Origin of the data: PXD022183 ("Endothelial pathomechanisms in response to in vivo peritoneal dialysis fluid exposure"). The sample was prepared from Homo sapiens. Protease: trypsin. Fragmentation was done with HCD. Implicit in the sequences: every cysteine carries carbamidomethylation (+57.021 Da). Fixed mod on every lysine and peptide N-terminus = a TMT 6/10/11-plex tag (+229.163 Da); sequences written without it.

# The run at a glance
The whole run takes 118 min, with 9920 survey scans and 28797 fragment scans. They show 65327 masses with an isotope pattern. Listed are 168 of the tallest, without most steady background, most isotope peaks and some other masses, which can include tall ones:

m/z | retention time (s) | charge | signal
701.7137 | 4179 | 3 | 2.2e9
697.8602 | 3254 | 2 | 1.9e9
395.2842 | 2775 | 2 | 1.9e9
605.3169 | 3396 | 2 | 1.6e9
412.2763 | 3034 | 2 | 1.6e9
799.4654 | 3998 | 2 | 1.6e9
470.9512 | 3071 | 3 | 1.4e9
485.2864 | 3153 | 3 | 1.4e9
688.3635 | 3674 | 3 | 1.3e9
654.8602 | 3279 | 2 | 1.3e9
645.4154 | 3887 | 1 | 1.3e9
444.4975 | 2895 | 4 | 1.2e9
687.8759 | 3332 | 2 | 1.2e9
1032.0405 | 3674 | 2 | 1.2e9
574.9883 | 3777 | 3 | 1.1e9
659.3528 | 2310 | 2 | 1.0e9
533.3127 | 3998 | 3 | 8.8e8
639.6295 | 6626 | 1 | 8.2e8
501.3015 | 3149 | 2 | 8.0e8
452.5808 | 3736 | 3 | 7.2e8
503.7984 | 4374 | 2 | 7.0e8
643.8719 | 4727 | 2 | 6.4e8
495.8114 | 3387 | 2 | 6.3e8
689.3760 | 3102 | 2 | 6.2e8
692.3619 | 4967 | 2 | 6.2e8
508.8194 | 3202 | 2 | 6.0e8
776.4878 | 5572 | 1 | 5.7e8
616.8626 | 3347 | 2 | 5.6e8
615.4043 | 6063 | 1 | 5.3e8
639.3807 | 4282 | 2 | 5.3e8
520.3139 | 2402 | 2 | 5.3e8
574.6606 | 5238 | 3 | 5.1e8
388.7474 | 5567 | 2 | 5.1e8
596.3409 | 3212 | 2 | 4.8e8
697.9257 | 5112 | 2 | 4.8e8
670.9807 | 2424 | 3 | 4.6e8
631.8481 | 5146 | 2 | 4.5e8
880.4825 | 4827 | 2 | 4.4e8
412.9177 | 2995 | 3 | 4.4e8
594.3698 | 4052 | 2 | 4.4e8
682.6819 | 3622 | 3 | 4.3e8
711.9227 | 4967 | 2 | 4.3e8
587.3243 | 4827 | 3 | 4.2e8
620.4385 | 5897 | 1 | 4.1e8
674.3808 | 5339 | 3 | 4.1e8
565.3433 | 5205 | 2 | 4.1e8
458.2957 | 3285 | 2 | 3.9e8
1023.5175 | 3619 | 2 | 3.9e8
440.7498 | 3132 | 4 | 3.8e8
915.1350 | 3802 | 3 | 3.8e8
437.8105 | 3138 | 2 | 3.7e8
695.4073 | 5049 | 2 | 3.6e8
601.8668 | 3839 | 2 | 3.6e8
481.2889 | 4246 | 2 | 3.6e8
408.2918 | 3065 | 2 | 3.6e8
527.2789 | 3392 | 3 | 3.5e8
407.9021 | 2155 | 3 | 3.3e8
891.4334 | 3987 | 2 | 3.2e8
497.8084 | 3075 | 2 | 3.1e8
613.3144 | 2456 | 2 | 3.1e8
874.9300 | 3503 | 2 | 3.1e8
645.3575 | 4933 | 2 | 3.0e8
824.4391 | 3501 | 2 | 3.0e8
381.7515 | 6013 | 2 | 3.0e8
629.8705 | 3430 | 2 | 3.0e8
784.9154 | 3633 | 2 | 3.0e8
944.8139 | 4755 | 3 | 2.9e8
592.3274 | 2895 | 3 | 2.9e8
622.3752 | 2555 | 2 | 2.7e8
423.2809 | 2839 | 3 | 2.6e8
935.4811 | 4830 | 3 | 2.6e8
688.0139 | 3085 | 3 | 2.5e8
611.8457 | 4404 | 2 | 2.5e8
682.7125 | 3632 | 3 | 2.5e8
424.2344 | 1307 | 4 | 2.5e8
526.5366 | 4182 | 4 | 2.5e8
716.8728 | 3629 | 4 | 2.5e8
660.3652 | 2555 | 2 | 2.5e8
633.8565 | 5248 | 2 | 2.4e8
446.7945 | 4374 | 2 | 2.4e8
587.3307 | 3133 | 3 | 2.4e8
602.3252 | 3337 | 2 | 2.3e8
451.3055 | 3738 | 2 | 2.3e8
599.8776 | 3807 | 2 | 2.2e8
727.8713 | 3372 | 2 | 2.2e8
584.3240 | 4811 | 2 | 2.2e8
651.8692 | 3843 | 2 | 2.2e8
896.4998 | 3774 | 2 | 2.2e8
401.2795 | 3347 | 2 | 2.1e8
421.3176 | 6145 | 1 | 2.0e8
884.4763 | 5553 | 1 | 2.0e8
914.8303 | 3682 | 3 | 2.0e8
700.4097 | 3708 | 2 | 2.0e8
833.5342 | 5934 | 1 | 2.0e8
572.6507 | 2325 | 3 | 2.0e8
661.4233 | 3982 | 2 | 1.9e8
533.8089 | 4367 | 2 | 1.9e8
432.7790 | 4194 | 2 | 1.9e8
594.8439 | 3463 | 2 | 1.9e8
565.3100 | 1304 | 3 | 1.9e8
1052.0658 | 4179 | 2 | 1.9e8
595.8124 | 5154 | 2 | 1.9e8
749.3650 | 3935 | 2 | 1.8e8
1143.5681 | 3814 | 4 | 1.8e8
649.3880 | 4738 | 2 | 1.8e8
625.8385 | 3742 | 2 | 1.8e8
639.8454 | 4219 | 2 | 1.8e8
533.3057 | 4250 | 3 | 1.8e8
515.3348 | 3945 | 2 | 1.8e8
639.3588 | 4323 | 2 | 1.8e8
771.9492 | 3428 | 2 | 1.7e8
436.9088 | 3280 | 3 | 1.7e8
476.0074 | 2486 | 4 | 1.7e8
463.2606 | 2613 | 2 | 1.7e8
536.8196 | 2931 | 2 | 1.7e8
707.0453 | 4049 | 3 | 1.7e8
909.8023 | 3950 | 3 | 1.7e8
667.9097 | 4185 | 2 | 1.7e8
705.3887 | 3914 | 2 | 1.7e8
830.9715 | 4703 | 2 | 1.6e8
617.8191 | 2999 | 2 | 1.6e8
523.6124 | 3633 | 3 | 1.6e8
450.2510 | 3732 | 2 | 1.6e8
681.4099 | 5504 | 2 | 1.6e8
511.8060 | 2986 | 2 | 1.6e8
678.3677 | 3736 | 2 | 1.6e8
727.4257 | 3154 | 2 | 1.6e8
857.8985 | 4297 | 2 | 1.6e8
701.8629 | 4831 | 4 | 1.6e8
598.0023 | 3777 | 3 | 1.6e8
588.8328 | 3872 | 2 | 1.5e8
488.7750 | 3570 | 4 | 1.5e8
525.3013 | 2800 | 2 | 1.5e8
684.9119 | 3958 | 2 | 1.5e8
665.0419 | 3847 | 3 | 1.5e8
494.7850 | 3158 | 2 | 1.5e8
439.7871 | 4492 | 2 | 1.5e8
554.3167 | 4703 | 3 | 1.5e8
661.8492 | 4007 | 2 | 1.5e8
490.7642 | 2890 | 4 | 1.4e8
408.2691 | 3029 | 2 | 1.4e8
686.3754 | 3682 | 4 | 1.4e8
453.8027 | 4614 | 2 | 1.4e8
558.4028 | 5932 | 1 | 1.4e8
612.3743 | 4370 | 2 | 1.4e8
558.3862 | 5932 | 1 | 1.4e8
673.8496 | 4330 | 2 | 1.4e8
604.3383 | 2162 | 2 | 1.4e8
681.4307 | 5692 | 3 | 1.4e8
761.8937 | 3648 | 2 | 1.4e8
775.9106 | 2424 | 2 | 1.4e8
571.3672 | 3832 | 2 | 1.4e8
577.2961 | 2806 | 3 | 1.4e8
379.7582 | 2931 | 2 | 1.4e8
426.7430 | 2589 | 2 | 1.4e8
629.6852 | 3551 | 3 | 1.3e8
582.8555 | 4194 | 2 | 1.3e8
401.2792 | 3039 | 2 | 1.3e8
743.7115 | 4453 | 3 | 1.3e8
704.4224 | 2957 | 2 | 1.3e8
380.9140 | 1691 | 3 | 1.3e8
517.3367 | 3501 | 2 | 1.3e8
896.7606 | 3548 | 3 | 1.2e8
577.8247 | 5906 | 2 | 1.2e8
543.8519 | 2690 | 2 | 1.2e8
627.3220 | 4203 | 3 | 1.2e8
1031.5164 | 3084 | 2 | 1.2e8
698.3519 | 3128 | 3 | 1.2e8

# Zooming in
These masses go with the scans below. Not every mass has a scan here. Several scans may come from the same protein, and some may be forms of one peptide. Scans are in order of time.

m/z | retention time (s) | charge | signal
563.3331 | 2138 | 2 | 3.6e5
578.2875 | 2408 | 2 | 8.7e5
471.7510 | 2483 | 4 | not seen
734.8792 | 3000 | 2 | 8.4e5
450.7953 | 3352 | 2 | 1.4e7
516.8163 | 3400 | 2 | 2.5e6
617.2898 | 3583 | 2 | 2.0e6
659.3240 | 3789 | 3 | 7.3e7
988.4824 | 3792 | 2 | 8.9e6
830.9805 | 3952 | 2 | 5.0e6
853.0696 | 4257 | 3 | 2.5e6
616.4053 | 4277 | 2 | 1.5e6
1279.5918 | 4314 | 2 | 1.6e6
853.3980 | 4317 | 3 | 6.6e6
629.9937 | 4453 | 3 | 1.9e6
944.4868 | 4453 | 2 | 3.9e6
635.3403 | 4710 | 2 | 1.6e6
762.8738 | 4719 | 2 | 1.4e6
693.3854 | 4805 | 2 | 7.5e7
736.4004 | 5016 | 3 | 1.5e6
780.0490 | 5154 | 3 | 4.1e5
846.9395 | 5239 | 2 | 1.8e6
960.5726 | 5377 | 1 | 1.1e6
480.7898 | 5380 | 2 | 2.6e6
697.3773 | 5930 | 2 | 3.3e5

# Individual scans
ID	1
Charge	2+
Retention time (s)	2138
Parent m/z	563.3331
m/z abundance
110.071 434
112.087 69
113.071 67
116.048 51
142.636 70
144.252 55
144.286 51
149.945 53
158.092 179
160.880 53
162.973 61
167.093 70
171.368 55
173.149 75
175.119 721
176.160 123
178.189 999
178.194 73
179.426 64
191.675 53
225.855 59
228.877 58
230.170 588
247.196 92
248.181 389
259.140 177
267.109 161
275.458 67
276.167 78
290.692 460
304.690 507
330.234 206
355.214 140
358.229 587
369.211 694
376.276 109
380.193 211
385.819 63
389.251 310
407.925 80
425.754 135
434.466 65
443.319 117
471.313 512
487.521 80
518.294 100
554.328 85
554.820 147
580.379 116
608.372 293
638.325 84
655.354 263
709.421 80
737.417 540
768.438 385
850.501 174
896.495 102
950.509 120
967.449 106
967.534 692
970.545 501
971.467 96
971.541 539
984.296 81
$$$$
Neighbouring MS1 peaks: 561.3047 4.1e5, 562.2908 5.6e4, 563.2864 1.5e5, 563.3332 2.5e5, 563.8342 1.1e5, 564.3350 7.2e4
Proposed sequence: QLHEITR - 99%
Source protein: Ubiquitin carboxyl-terminal hydrolase 24 (USP24, Q9UPU5)
Fragment annotation:
- 175.119: y1+
- 369.211: b4++
- 230.170: tag ion
- 358.229: b1+
- 737.417: b4+
- 471.313: b2+
- 110.071: H immonium
- 768.438: y6+
- 389.251: y3+
- 608.372: b3+
- 655.354: y5+
- 380.193: internal LHE
- 330.234: a1+
- 158.092: y1-NH3+
- 259.140: y2-NH3+
- 850.501: b5+
- 267.109: internal HE
- 554.820: precursor-NH3++
- 425.754: b5++
- 443.319: a2+
- 580.379: a3+
- 518.294: y4+
- 554.328: precursor-H2O++
- 638.325: y5-NH3+
- 709.421: a4+
- 276.167: y2+
- 112.087: R-NH3 immonium

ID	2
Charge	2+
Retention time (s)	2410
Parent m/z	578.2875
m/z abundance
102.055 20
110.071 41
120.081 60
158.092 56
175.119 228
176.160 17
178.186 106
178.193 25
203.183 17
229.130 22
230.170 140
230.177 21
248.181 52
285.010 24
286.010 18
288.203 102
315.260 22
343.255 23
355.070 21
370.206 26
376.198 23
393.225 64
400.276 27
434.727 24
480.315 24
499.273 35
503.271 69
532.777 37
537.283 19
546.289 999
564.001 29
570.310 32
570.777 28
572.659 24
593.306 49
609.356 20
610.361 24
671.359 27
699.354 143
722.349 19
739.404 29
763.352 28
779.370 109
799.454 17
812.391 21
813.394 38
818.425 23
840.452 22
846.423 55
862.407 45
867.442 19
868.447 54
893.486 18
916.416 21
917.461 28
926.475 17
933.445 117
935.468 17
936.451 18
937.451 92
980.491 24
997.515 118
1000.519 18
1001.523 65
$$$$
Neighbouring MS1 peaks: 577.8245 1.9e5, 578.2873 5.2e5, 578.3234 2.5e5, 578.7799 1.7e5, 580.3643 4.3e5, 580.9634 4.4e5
Proposed sequence: M[Oxidation]GEAEFAR - 99%
Source protein: a variant or close relative of Alpha-actinin-1 (ACTN1, P12814)
Fragment annotation:
- 546.289: precursor-CH4SO++
- 175.119: y1+
- 699.354: b5-CH4SO+
- 230.170: tag ion
- 779.370: y7+
- 393.225: y3+
- 120.081: F immonium
- 158.092: y1-NH3+
- 846.423: b6-CH4SO+
- 593.306: y5+
- 499.273: b3-CH4SO+
- 570.310: b4-CH4SO+
- 763.352: b5+
- 917.461: b7-CH4SO+
- 376.198: y3-NH3+
- 229.130: y2-NH3+
- 102.055: E immonium
- 722.349: y6+

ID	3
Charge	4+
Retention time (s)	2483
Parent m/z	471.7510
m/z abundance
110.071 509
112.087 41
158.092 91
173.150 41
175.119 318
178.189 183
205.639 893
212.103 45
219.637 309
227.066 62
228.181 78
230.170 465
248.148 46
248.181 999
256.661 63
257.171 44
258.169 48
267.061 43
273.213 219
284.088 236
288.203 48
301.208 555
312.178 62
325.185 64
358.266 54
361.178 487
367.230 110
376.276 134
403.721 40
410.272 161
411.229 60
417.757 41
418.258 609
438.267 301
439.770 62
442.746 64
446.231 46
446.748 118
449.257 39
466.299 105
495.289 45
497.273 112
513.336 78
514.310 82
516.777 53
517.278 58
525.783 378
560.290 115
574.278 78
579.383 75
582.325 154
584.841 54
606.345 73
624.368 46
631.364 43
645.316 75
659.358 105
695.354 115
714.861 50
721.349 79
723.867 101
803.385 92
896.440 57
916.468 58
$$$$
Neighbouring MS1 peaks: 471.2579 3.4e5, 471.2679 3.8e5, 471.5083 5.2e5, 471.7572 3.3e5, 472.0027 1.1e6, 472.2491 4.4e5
Proposed sequence: unknown

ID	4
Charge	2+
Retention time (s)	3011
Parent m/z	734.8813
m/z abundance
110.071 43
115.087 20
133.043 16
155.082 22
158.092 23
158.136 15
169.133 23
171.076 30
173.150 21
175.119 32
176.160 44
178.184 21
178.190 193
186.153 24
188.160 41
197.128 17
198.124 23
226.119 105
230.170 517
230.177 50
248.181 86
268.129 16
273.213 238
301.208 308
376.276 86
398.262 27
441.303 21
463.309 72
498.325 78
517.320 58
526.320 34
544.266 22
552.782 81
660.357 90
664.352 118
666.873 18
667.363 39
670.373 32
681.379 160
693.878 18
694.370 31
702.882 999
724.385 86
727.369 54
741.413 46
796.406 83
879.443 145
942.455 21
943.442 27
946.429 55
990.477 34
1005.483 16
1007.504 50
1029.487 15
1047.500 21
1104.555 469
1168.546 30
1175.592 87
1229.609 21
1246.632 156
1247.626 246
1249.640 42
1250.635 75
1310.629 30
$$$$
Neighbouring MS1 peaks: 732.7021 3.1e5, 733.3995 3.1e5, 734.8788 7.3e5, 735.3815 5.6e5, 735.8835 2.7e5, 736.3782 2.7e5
Proposed sequence: APQM[Oxidation]DW[Dioxidation]SK - 90%
Source protein: Na(+)/H(+) exchange regulatory cofactor NHE-RF1 (NHERF1, O14745)
Fragment annotation:
- 702.882: precursor-CH4SO++
- 230.170: tag ion
- 1104.555: y7-CH4SO+
- 301.208: b1+
- 273.213: a1+
- 681.379: y3+
- 879.443: y5-CH4SO+
- 664.352: y3-NH3+
- 376.276: y1+
- 724.385: b5-CH4SO+
- 796.406: y4+
- 498.325: a3+
- 463.309: y2+
- 1007.504: y6-CH4SO+
- 526.320: b3+
- 1168.546: y7+
- 398.262: b2+
- 943.442: y5+
- 942.455: b6-CH4SO+
- 1029.487: b7-CH4SO+

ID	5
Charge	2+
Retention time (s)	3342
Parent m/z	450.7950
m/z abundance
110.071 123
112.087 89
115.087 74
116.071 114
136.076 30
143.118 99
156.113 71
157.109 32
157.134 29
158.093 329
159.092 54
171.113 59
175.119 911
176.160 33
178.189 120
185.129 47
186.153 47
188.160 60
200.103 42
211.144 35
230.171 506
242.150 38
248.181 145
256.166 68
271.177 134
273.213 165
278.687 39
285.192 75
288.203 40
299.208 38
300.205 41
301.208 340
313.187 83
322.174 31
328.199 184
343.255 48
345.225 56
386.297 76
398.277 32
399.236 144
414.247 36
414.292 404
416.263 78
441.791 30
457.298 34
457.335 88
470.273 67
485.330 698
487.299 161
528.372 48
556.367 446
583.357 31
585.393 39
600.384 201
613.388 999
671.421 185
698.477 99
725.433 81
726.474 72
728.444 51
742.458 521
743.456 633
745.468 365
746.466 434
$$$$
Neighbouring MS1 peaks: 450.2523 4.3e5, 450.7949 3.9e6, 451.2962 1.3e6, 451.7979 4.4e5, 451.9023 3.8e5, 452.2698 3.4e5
Proposed sequence: ALAAGLR - 99%
Source protein: Nicotinate phosphoribosyltransferase (NAPRT, Q6XQN6) (or a close relative)
Fragment annotation:
- 613.388: b5+
- 175.119: y1+
- 485.330: b3+
- 230.171: tag ion
- 556.367: b4+
- 414.292: b2+
- 301.208: b1+
- 158.093: y1-NH3+
- 600.384: y6+
- 328.199: y3-NH3+
- 273.213: a1+
- 487.299: y5+
- 399.236: y4-NH3+
- 271.177: y2-NH3+
- 143.118: internal GL-CO
- 698.477: a6+
- 112.087: R-NH3 immonium
- 457.335: a3+
- 313.187: internal LAAG
- 416.263: y4+
- 386.297: a2+
- 726.474: b6+
- 256.166: internal LAA
- 470.273: y5-NH3+
- 171.113: internal GL
- 345.225: y3+
- 528.372: a4+
- 185.129: internal LA
- 200.103: internal AAG
- 288.203: y2+
- 585.393: a5+
- 242.150: internal AGL
- 157.109: y1-H2O+
- 583.357: y6-NH3+
- 441.791: precursor-H2O++
- 157.134: internal LA-CO

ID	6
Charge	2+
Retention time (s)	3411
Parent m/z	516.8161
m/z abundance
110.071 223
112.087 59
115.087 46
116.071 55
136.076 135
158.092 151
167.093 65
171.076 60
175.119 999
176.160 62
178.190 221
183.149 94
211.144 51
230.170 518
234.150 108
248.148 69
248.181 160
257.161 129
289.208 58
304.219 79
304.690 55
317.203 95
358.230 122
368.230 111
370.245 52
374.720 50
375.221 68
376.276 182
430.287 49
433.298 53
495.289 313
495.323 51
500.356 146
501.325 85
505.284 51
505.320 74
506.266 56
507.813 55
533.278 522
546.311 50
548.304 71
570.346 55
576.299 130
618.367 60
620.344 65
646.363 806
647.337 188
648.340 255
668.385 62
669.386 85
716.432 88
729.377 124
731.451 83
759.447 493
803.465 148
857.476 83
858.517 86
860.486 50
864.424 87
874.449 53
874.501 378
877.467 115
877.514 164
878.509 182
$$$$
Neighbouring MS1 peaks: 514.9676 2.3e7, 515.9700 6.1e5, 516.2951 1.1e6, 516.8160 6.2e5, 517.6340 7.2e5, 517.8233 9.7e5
Proposed sequence: SSELLVR - 95%
Source protein: Kinesin light chain 4 (KLC4, Q9NSK0)
Fragment annotation:
- 175.119: y1+
- 646.363: b4+
- 533.278: b3+
- 230.170: tag ion
- 759.447: b5+
- 158.092: y1-NH3+
- 500.356: y4+
- 257.161: y2-NH3+
- 317.203: b1+
- 716.432: y6+
- 858.517: b6+
- 731.451: a5+
- 618.367: a4+
- 112.087: R-NH3 immonium
- 289.208: a1+
- 507.813: precursor-H2O++
- 370.245: y3-NH3+
- 505.284: a3+

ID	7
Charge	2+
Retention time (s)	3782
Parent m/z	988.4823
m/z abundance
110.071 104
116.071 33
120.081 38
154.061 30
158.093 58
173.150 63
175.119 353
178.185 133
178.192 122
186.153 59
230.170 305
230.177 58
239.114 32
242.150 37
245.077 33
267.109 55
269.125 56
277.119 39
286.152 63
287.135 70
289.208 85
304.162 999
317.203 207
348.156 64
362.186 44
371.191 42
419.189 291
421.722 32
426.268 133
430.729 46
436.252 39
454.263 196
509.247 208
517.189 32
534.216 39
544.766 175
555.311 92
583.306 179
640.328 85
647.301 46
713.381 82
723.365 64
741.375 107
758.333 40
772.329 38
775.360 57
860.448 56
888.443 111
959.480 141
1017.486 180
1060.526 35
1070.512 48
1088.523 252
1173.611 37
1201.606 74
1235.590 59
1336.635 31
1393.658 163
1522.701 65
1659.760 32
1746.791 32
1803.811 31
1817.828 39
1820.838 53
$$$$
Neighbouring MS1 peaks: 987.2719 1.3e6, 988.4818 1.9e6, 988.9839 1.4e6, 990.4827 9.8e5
Proposed sequence: SHEGTFEAIQLDDER - 99%
Source protein: Collagen alpha-2(VI) chain (COL6A2, P12110)
Fragment annotation:
- 304.162: y2+
- 175.119: y1+
- 230.170: tag ion
- 419.189: y3+
- 1088.523: b8+
- 509.247: b7++
- 317.203: b1+
- 454.263: b2+
- 1017.486: b7+
- 583.306: b3+
- 544.766: b8++
- 1393.658: y12+
- 959.480: y8+
- 426.268: a2+
- 888.443: b6+
- 741.375: b5+
- 110.071: H immonium
- 555.311: a3+
- 640.328: b4+
- 289.208: a1+
- 713.381: a5+
- 1201.606: b9+
- 287.135: y2-NH3+
- 1522.701: y13+
- 348.156: internal FEA
- 723.365: b5-H2O+
- 286.152: y2-H2O+
- 1235.590: y10+
- 158.093: y1-NH3+
- 775.360: y6+
- 860.448: a6+
- 267.109: internal HE
- 1070.512: b8-H2O+
- 647.301: y5+
- 758.333: y6-NH3+
- 436.252: b2-H2O+
- 277.119: internal FE
- 534.216: y4+
- 120.081: F immonium
- 242.150: internal IQ
- 1173.611: a9+
- 1060.526: a8+
- 245.077: internal DE
- 1659.760: y14+
- 239.114: internal HE-CO
- 517.189: y4-NH3+
- 1336.635: y11+

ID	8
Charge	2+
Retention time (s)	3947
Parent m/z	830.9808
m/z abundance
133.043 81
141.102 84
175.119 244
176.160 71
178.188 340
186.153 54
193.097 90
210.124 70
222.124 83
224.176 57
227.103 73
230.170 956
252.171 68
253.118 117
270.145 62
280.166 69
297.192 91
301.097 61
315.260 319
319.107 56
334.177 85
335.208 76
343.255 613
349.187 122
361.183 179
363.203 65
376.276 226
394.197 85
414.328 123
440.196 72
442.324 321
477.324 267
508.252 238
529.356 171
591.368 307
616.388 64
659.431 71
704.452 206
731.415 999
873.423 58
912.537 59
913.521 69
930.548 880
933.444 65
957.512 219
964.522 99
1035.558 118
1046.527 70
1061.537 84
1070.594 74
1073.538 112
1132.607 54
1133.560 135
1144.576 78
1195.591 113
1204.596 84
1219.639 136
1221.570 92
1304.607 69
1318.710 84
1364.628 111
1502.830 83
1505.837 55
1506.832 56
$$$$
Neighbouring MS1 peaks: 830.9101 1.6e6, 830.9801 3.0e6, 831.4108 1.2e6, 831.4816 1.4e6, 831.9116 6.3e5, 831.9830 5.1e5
Proposed sequence: LVSSDPEINTK - 99%
Source protein: Nuclear migration protein nudC (NUDC, Q9Y266)
Fragment annotation:
- 731.415: b5+
- 230.170: tag ion
- 930.548: y6+
- 343.255: b1+
- 442.324: b2+
- 315.260: a1+
- 591.368: y3+
- 477.324: y2+
- 376.276: y1+
- 957.512: b7+
- 704.452: y4+
- 529.356: b3+
- 1219.639: y9+
- 414.328: a2+
- 1318.710: y10+
- 1070.594: b8+
- 227.103: internal PE
- 913.521: y6-NH3+
- 616.388: b4+
- 912.537: y6-H2O+
- 1132.607: y8+

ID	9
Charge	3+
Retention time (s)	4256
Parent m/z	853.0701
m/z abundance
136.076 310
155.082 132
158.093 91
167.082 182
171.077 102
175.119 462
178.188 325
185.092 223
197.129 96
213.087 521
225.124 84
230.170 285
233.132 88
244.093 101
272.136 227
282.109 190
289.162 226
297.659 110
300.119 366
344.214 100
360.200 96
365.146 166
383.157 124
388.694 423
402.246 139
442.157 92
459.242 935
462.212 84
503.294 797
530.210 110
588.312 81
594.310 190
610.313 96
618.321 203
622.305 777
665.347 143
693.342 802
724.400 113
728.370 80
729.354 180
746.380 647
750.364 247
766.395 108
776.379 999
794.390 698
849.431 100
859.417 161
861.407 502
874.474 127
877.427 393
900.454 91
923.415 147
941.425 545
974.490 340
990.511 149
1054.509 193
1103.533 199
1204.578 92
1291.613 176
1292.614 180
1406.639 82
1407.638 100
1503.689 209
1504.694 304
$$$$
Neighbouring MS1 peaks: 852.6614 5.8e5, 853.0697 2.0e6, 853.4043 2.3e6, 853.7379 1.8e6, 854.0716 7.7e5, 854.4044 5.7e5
Proposed sequence: NDYATM[Oxidation]LPDSTEIDQDTINR - 99%
Source protein: Collagen alpha-2(VI) chain (COL6A2, P12110)
Fragment annotation:
- 776.379: b5-H2O+
- 459.242: b2+
- 693.342: b4+
- 503.294: y4+
- 622.305: b3+
- 794.390: b5+
- 746.380: y6+
- 941.425: b6+
- 213.087: internal PD
- 861.407: y7+
- 175.119: y1+
- 877.427: b6-CH4SO+
- 300.119: internal PDS
- 974.490: y8+
- 136.076: Y immonium
- 1504.694: y13+ iso1
- 230.170: tag ion
- 272.136: y2-NH3+
- 289.162: y2+
- 185.092: internal PD-CO
- 1503.689: y13+
- 618.321: y5+
- 1103.533: y9+
- 1054.509: b7+
- 594.310: a3+
- 282.109: internal PDS-H2O
- 1292.614: y11+ iso1
- 729.354: y6-NH3+
- 1291.613: y11+
- 990.511: b7-CH4SO+
- 923.415: b6-H2O+
- 665.347: a4+
- 402.246: y3+
- 530.210: internal PDSTE
- 766.395: a5+
- 244.093: internal DQ
- 344.214: b1+
- 1407.638: y12+ iso1
- 1204.578: y10+
- 158.093: y1-NH3+
- 1406.639: y12+
- 728.370: y6-H2O+

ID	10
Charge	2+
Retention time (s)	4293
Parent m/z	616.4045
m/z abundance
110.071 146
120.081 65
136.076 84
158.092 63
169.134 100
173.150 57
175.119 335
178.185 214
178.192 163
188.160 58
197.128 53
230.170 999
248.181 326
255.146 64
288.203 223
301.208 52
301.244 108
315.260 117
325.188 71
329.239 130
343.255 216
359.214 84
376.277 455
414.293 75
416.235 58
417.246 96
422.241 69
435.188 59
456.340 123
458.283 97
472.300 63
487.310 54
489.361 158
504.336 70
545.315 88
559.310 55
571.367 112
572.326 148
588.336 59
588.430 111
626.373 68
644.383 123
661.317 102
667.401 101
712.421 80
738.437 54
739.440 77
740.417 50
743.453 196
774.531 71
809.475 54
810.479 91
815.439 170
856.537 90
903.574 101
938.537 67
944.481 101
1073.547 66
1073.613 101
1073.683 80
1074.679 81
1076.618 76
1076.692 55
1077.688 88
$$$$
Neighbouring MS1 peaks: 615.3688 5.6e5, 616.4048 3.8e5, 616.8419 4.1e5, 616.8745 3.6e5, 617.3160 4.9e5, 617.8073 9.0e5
Proposed sequence: VESVVIK - 99%
Source protein: Myoferlin (MYOF, Q9NZM1)
Fragment annotation:
- 230.170: tag ion
- 376.277: y1+
- 743.453: b5+
- 489.361: y2+
- 329.239: b1+
- 644.383: b4+
- 588.430: y3+
- 301.244: a1+
- 903.574: y6+
- 458.283: b2+
- 856.537: b6+
- 545.315: b3+
- 774.531: y5+
- 626.373: b4-H2O+

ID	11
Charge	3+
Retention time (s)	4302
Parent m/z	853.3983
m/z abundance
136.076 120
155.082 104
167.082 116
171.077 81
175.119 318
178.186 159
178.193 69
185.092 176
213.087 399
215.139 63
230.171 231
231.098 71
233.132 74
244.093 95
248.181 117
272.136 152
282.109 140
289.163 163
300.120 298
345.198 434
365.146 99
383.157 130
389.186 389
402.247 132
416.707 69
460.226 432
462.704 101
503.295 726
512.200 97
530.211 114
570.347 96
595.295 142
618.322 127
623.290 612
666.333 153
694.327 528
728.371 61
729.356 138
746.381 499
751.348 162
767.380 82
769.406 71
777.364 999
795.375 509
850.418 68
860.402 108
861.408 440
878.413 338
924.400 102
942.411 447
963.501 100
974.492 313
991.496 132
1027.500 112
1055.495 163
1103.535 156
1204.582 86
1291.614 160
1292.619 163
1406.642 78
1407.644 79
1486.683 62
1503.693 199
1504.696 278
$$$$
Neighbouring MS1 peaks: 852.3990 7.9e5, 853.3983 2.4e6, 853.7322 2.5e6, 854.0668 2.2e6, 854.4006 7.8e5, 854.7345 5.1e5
Compared with scan 9, this peptide measures about 0.98 Da heavier. The peaks in common include scan 9's y6+, y7+, y8+, y9+, y10+, y11+, y12+ and y13+. Moved by the same mass: that scan's b1+ to 345.198, b2+ to 460.226, b3+ to 623.290, b4+ to 694.327, b5+ to 795.375.
Proposed sequence: N[Deamidated]DYATM[Oxidation]LPDSTEIDQDTINR - 99%
Source protein: Collagen alpha-2(VI) chain (COL6A2, P12110)
Fragment annotation:
- 777.364: b5-H2O+
- 503.295: y4+
- 623.290: b3+
- 694.327: b4+
- 795.375: b5+
- 746.381: y6+
- 942.411: b6+
- 861.408: y7+
- 345.198: b1+
- 460.226: b2+
- 213.087: internal PD
- 878.413: b6-CH4SO+
- 175.119: y1+
- 974.492: y8+
- 300.120: internal PDS
- 1504.696: y13+ iso1
- 230.171: tag ion
- 1503.693: y13+
- 185.092: internal PD-CO
- 1055.495: b7+
- 1292.619: y11+ iso1
- 289.163: y2+
- 1291.614: y11+
- 1103.535: y9+
- 666.333: a4+
- 272.136: y2-NH3+
- 595.295: a3+
- 282.109: internal PDS-H2O
- 729.356: y6-NH3+
- 991.496: b7-CH4SO+
- 402.247: y3+
- 618.322: y5+
- 136.076: Y immonium
- 530.211: internal PDSTE
- 1027.500: a7+
- 924.400: b6-H2O+
- 244.093: internal DQ
- 1204.582: y10+
- 767.380: a5+
- 1407.644: y12+ iso1
- 1406.642: y12+
- 231.098: internal TE
- 215.139: internal TI
- 728.371: y6-H2O+

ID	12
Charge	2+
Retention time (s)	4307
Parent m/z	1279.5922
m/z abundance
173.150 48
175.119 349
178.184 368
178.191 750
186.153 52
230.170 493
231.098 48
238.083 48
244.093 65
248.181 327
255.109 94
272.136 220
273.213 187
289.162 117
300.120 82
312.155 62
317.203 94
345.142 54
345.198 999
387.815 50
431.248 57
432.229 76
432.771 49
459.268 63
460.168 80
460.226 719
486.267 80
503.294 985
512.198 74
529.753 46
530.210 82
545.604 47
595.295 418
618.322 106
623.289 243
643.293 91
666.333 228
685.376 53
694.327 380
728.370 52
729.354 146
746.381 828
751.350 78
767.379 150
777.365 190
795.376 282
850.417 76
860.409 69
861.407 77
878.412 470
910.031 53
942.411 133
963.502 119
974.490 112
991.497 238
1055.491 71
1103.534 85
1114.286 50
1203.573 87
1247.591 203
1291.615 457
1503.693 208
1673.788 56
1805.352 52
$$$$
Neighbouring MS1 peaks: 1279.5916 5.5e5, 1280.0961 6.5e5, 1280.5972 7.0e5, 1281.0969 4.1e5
Same neutral mass as scan 11, at another charge and at about the same time. The peaks in common include scan 11's y4+, y5+, y6+, y7+, y8+, y9+, y11+ and y13+.
Proposed sequence: N[Deamidated]DYATM[Oxidation]LPDSTEIDQDTINR - 99%
Source protein: Collagen alpha-2(VI) chain (COL6A2, P12110)
Fragment annotation:
- 345.198: b1+
- 503.294: y4+
- 746.381: y6+
- 460.226: b2+
- 230.170: tag ion
- 878.412: b6-CH4SO+
- 1291.615: y11+
- 595.295: a3+
- 694.327: b4+
- 175.119: y1+
- 795.376: b5+
- 623.289: b3+
- 991.497: b7-CH4SO+
- 666.333: a4+
- 272.136: y2-NH3+
- 1503.693: y13+
- 1247.591: precursor-CH4SO++
- 777.365: b5-H2O+
- 767.379: a5+
- 729.354: y6-NH3+
- 942.411: b6+
- 289.162: y2+
- 974.490: y8+
- 618.322: y5+
- 317.203: a1+
- 643.293: internal PDSTEI
- 1203.573: b9-CH4SO+
- 1103.534: y9+
- 530.210: internal PDSTE
- 300.120: internal PDS
- 486.267: y4-NH3+
- 460.168: internal DQDT
- 861.407: y7+
- 432.229: a2+
- 1055.491: b7+
- 244.093: internal DQ
- 345.142: internal QDT
- 728.370: y6-H2O+
- 231.098: internal TE

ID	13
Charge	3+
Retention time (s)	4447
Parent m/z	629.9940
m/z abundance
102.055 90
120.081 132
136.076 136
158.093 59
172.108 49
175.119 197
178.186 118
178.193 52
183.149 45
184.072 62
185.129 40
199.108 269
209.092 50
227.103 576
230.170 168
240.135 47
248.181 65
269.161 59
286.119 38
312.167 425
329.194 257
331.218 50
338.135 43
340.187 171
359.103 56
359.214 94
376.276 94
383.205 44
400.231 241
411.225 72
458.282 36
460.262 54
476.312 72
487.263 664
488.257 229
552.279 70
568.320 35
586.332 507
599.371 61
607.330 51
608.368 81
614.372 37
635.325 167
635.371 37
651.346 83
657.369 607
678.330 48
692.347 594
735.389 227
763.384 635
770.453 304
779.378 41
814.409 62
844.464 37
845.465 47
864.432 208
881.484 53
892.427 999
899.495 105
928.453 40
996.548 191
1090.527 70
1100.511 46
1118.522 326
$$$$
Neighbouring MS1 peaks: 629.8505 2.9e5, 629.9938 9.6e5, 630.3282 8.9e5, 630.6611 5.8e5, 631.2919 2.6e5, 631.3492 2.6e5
Proposed sequence: EEFGAEPELAVSAPGR - 99%
Source protein: Galactokinase (GALK1, P51570)
Fragment annotation:
- 892.427: b6+
- 487.263: y5+
- 763.384: b5+
- 657.369: y7+
- 692.347: b4+
- 227.103: internal EP
- 586.332: y6+
- 312.167: y3-NH3+
- 1118.522: b8+
- 770.453: y8+
- 199.108: internal EP-CO
- 329.194: y3+
- 400.231: y4+
- 488.257: b2+
- 735.389: a5+
- 864.432: a6+
- 175.119: y1+
- 996.548: y10+
- 340.187: internal PEL
- 230.170: tag ion
- 635.325: b3+
- 120.081: F immonium
- 899.495: y9+
- 359.214: b1+
- 102.055: E immonium
- 411.225: internal PELA
- 1090.527: a8+
- 158.093: y1-NH3+
- 460.262: a2+
- 881.484: y9-H2O+
- 607.330: a3+
- 331.218: a1+
- 209.092: internal EP-H2O
- 1100.511: b8-H2O+
- 383.205: y4-NH3+
- 185.129: internal LA
- 568.320: y6-H2O+

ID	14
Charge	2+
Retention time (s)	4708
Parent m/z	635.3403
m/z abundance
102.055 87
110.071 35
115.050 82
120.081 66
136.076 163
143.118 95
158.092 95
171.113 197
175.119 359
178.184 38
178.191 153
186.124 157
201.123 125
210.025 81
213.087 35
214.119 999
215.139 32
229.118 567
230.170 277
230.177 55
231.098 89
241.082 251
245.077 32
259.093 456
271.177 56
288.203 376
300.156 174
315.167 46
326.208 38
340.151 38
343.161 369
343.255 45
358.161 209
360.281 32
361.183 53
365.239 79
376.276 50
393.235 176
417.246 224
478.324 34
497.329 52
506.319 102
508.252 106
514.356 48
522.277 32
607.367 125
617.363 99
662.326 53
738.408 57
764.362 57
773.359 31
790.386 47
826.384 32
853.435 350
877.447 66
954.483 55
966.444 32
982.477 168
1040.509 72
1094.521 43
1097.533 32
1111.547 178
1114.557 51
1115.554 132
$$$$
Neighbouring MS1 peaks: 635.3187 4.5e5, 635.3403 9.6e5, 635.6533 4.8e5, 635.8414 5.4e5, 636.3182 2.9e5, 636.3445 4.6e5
Proposed sequence: YITMDELR - 99%
Source protein: Alpha-actinin-1 (ACTN1, P12814)
Fragment annotation:
- 288.203: y2+
- 175.119: y1+
- 853.435: b5+
- 230.170: tag ion
- 417.246: y3+
- 358.161: internal DEL
- 393.235: b1+
- 982.477: b6+
- 136.076: Y immonium
- 607.367: b3+
- 506.319: b2+
- 158.092: y1-NH3+
- 102.055: E immonium
- 365.239: a1+
- 877.447: y7+
- 738.408: b4+
- 764.362: y6+
- 271.177: y2-NH3+
- 954.483: a6+
- 340.151: internal DEL-H2O
- 478.324: a2+

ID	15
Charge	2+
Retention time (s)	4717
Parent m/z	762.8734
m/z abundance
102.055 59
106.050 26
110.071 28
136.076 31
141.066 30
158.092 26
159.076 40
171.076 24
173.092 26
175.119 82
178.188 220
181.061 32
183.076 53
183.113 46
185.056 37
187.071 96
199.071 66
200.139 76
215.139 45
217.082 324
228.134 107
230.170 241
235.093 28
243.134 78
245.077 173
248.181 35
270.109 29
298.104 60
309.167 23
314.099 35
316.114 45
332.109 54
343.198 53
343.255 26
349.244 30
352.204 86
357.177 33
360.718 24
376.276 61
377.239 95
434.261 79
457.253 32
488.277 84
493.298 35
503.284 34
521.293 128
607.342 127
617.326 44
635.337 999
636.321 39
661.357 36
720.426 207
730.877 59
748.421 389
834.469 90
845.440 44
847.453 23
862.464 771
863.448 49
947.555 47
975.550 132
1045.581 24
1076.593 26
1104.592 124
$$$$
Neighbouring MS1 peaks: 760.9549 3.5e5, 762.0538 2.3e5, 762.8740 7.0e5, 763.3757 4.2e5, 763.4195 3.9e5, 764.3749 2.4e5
Proposed sequence: FGSNINLEADES - 99%
Source protein: Prefoldin subunit 4 (PFDN4, Q9NQP4)
Fragment annotation:
- 635.337: b4+
- 862.464: b6+
- 748.421: b5+
- 217.082: y2-H2O+
- 230.170: tag ion
- 720.426: a5+
- 245.077: internal DE
- 975.550: b7+
- 521.293: b3+
- 607.342: a4+
- 1104.592: b8+
- 228.134: internal NI
- 187.071: internal AD
- 377.239: b1+
- 834.469: a6+
- 434.261: b2+
- 243.134: internal LE
- 200.139: internal NI-CO
- 298.104: internal EAD-H2O
- 102.055: E immonium
- 332.109: y3-H2O+
- 947.555: a7+
- 316.114: internal EAD
- 215.139: internal LE-CO
- 845.440: b6-NH3+
- 617.326: b4-H2O+
- 159.076: internal AD-CO
- 493.298: a3+
- 503.284: b3-H2O+
- 357.177: internal NLE
- 349.244: a1+
- 235.093: y2+
- 1076.593: a8+
- 106.050: y1+

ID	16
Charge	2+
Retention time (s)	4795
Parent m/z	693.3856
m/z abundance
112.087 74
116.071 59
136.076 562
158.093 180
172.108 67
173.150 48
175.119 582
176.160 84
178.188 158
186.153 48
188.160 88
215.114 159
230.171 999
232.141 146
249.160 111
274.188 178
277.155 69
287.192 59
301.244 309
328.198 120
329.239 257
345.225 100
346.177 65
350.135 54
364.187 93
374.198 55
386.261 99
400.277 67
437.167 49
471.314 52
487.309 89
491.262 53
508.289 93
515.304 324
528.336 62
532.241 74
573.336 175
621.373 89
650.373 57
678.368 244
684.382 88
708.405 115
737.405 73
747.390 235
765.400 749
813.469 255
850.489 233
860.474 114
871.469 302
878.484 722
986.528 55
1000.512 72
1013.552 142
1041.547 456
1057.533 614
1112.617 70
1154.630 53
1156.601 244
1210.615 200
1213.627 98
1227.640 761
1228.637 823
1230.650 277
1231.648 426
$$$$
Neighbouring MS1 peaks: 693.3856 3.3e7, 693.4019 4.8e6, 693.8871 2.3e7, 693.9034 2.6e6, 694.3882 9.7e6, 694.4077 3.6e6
Proposed sequence: VGEYSLYIGR - 99%
Source protein: Serum amyloid P-component (APCS, P02743)
Fragment annotation:
- 230.171: tag ion
- 765.400: b5+
- 878.484: b6+
- 1057.533: y9+
- 175.119: y1+
- 136.076: Y immonium
- 1041.547: b7+
- 515.304: b3+
- 301.244: a1+
- 871.469: y7+
- 329.239: b1+
- 678.368: b4+
- 747.390: b5-H2O+
- 850.489: a6+
- 158.093: y1-NH3+
- 215.114: y2-NH3+
- 232.141: y2+
- 1013.552: a7+
- 328.198: y3-NH3+
- 708.405: y6+
- 860.474: b6-H2O+
- 249.160: internal LY-CO
- 345.225: y3+
- 386.261: b2+
- 508.289: y4+
- 364.187: internal YSL
- 487.309: a3+
- 621.373: y5+
- 684.382: precursor-H2O++
- 112.087: R-NH3 immonium
- 737.405: a5+
- 1000.512: y8+
- 277.155: internal LY
- 346.177: internal YSL-H2O
- 650.373: a4+
- 350.135: internal GEY
- 1154.630: b8+
- 491.262: y4-NH3+
- 437.167: internal GEYS
Likely also present: GLAGLGDVAEVR (2+, m/z 693.40): y2+ 274.188, b2+ 400.277, b3+ 471.314, b4+ 528.336, y5+ 573.336, b7+ 813.469, y10+ 986.528, b10+ 1112.617

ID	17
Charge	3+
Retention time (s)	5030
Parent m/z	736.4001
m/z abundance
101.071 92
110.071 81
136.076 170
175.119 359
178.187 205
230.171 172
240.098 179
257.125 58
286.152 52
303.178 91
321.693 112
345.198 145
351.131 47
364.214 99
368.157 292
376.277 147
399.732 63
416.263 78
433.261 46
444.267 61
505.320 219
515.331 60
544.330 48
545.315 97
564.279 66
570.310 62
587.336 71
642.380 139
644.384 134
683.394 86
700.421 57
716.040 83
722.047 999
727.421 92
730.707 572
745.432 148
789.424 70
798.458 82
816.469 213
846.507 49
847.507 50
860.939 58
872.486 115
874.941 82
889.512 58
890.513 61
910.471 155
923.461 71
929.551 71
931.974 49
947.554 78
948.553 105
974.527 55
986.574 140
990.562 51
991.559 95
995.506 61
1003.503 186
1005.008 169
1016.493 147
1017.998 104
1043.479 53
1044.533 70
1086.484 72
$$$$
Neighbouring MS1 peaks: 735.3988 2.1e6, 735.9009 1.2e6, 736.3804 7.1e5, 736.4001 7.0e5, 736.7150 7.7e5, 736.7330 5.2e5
Proposed sequence: DVTVTAIGIGDM[Oxidation]FHEK - 99%
Source protein: Collagen alpha-2(VI) chain (COL6A2, P12110)
Fragment annotation:
- 505.320: y2+
- 816.469: b6+
- 230.171: tag ion
- 745.432: b5+
- 376.277: y1+
- 345.198: b1+
- 986.574: b8+
- 642.380: y3+
- 644.384: b4+
- 872.486: y5-CH4SO+
- 321.693: y3++
- 545.315: b3+
- 727.421: b5-H2O+
- 798.458: b6-H2O+
- 110.071: H immonium
- 929.551: b7+
- 1044.533: y7-CH4SO+
- 444.267: b2+

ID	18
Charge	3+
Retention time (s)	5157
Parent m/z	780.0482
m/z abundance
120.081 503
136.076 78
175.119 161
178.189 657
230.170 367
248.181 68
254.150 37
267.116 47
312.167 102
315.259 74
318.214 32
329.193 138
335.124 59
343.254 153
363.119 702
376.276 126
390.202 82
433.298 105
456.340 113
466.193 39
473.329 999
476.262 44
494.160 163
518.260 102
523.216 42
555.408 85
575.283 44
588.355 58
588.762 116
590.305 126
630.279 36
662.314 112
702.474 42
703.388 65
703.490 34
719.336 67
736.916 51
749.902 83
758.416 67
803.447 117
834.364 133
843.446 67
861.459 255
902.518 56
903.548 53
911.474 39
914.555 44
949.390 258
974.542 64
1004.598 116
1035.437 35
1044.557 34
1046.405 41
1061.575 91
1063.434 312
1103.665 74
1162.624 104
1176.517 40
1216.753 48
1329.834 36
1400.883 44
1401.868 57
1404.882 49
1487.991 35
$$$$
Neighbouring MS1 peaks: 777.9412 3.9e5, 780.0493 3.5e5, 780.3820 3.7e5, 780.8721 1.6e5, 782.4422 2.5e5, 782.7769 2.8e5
Proposed sequence: CQGSGDDNLTSLGTLNFPGR - 99%
Source protein: Glucocorticoid receptor (NR3C1, P04150)
Fragment annotation:
- 120.081: F immonium
- 230.170: tag ion
- 1063.434: b8+
- 949.390: b7+
- 861.459: y8+
- 175.119: y1+
- 329.193: y3+
- 834.364: b6+
- 590.305: y5+
- 662.314: b4+
- 1162.624: y11+
- 518.260: b2+
- 312.167: y3-NH3+
- 1061.575: y10+
- 390.202: b1+
- 719.336: b5+
- 843.446: y8-H2O+
- 703.388: y6+
- 974.542: y9+
- 575.283: b3+
- 476.262: y4+
- 1046.405: b8-NH3+
- 1176.517: b9+
- 1035.437: a8+
- 1044.557: y10-NH3+

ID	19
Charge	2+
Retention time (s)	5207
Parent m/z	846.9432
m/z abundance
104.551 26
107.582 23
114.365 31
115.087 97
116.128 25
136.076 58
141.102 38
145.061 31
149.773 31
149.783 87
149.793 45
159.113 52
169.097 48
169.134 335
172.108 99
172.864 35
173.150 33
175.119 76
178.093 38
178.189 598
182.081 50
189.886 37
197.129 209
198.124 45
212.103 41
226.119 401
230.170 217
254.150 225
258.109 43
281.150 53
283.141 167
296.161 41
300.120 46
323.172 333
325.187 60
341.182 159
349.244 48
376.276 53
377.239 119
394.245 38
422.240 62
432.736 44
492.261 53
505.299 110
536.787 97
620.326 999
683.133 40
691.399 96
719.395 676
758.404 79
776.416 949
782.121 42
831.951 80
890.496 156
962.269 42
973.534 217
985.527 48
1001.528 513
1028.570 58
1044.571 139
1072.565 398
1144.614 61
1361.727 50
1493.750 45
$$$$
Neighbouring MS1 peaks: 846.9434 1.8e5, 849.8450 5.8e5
Proposed sequence: FQDVGPQAPVGSVY - 99%
Source protein: Drebrin-like protein (DBNL, Q9UJU6)
Fragment annotation:
- 620.326: b3+
- 776.416: b5+
- 719.395: b4+
- 1001.528: b7+
- 226.119: internal PQ
- 1072.565: b8+
- 169.134: internal PV-CO
- 254.150: internal VGP
- 973.534: a7+
- 230.170: tag ion
- 197.129: internal PV
- 283.141: internal GPQ
- 341.182: internal PVGS
- 1044.571: a8+
- 377.239: b1+
- 505.299: b2+
- 691.399: a4+
- 758.404: b5-H2O+
- 325.187: internal APVG
- 136.076: Y immonium
- 281.150: y2+
- 182.081: y1+
- 349.244: a1+
- 169.097: internal AP
- 198.124: internal PQ-CO
- 141.102: internal AP-CO
- 145.061: internal GS

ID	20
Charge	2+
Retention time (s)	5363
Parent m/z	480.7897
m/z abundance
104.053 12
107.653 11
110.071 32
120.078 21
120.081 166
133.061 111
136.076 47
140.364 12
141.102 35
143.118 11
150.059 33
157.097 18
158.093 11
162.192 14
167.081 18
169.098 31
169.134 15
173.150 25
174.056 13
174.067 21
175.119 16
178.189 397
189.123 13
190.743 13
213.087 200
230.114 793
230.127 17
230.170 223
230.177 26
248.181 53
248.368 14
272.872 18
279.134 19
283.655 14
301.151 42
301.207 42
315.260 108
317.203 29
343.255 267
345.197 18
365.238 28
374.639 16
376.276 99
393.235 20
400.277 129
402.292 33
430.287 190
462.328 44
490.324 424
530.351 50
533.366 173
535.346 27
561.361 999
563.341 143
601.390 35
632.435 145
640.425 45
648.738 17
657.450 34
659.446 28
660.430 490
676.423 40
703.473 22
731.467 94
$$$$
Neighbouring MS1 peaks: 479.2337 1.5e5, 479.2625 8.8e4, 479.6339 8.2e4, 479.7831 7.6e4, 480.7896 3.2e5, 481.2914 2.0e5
Proposed sequence: LFAVAPN - 95%
Source protein: Collagen alpha-2(VI) chain (COL6A2, P12110)
Fragment annotation:
- 561.361: b3+
- 230.114: y2+
- 660.430: b4+
- 490.324: b2+
- 343.255: b1+
- 230.170: tag ion
- 213.087: y2-NH3+
- 533.366: a3+
- 120.081: F immonium
- 632.435: a4+
- 133.061: y1+
- 315.260: a1+
- 731.467: b5+
- 462.328: a2+
- 301.151: y3+
- 141.102: internal AP-CO
- 169.098: internal AP
- 703.473: a5+

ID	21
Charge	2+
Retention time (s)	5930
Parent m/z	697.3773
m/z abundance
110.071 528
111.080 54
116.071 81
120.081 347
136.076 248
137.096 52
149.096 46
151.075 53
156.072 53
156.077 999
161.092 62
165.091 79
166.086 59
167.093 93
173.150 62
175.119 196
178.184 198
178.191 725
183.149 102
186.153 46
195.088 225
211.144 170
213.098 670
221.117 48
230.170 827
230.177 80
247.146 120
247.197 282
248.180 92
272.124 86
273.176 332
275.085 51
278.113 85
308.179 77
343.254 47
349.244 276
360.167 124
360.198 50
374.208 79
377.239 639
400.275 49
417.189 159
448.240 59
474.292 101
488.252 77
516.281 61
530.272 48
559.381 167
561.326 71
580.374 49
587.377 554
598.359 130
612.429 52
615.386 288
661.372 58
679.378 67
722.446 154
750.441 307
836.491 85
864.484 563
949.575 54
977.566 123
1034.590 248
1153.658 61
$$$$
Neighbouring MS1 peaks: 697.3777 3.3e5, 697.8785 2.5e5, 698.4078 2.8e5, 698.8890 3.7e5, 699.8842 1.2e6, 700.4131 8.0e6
Proposed sequence: FPLYNLGFGH - 99%
Source protein: Inter-alpha-trypsin inhibitor heavy chain H1 (ITIH1, P19827)
Fragment annotation:
- 156.077: y1+
- 230.170: tag ion
- 213.098: y2+
- 377.239: b1+
- 864.484: b5+
- 587.377: b3+
- 110.071: H immonium
- 120.081: F immonium
- 750.441: b4+
- 349.244: a1+
- 136.076: Y immonium
- 1034.590: b7+
- 195.088: y2-H2O+
- 211.144: internal PL
- 559.381: a3+
- 417.189: y4+
- 722.446: a4+
- 360.167: y3+
- 977.566: b6+
- 183.149: internal PL-CO
- 474.292: b2+
- 836.491: a5+
- 278.113: internal YN
- 374.208: internal PLY
- 488.252: internal PLYN
- 949.575: a6+
- 530.272: y5+

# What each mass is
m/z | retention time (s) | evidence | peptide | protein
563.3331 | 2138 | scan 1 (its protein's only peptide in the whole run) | QLHEITR | USP24 (rests on one peptide)
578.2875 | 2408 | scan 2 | M[Oxidation]GEAEFAR | a variant or close relative of ACTN1
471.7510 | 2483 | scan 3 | not assigned | -
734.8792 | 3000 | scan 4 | APQM[Oxidation]DW[Dioxidation]SK | NHERF1
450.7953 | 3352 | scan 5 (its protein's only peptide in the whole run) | ALAAGLR | NAPRT (or a close relative) (rests on one peptide)
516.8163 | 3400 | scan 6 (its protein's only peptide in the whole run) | SSELLVR | KLC4 (rests on one peptide)
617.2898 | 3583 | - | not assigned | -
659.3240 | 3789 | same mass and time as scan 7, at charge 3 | SHEGTFEAIQLDDER | COL6A2
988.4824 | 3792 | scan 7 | SHEGTFEAIQLDDER | COL6A2
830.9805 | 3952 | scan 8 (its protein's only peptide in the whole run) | LVSSDPEINTK | NUDC (rests on one peptide)
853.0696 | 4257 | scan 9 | NDYATM[Oxidation]LPDSTEIDQDTINR | COL6A2
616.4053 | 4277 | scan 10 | VESVVIK | MYOF
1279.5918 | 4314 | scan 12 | N[Deamidated]DYATM[Oxidation]LPDSTEIDQDTINR | COL6A2
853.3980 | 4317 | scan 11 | N[Deamidated]DYATM[Oxidation]LPDSTEIDQDTINR | COL6A2
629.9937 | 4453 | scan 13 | EEFGAEPELAVSAPGR | GALK1
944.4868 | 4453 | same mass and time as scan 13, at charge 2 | EEFGAEPELAVSAPGR | GALK1
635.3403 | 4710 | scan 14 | YITMDELR | ACTN1
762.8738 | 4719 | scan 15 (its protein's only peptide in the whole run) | FGSNINLEADES | PFDN4 (rests on one peptide)
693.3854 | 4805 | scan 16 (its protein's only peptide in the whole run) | VGEYSLYIGR | APCS (rests on one peptide)
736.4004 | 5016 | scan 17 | DVTVTAIGIGDM[Oxidation]FHEK | COL6A2
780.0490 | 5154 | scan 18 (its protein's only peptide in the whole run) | CQGSGDDNLTSLGTLNFPGR | NR3C1 (rests on one peptide)
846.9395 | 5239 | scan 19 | FQDVGPQAPVGSVY | DBNL
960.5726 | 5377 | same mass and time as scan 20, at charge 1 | LFAVAPN | COL6A2
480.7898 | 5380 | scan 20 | LFAVAPN | COL6A2
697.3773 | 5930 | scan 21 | FPLYNLGFGH | ITIH1

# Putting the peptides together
- Scans 2 and 14: 2 peptides of Alpha-actinin-1 (ACTN1, P12814) or of its close relatives.
- Scans 7, 9, 11, 12, 17 and 20: 4 peptides of Collagen alpha-2(VI) chain (COL6A2, P12110). These scans cover residues 187-193, 214-233, 666-680 and 751-766 of its 1019 residues.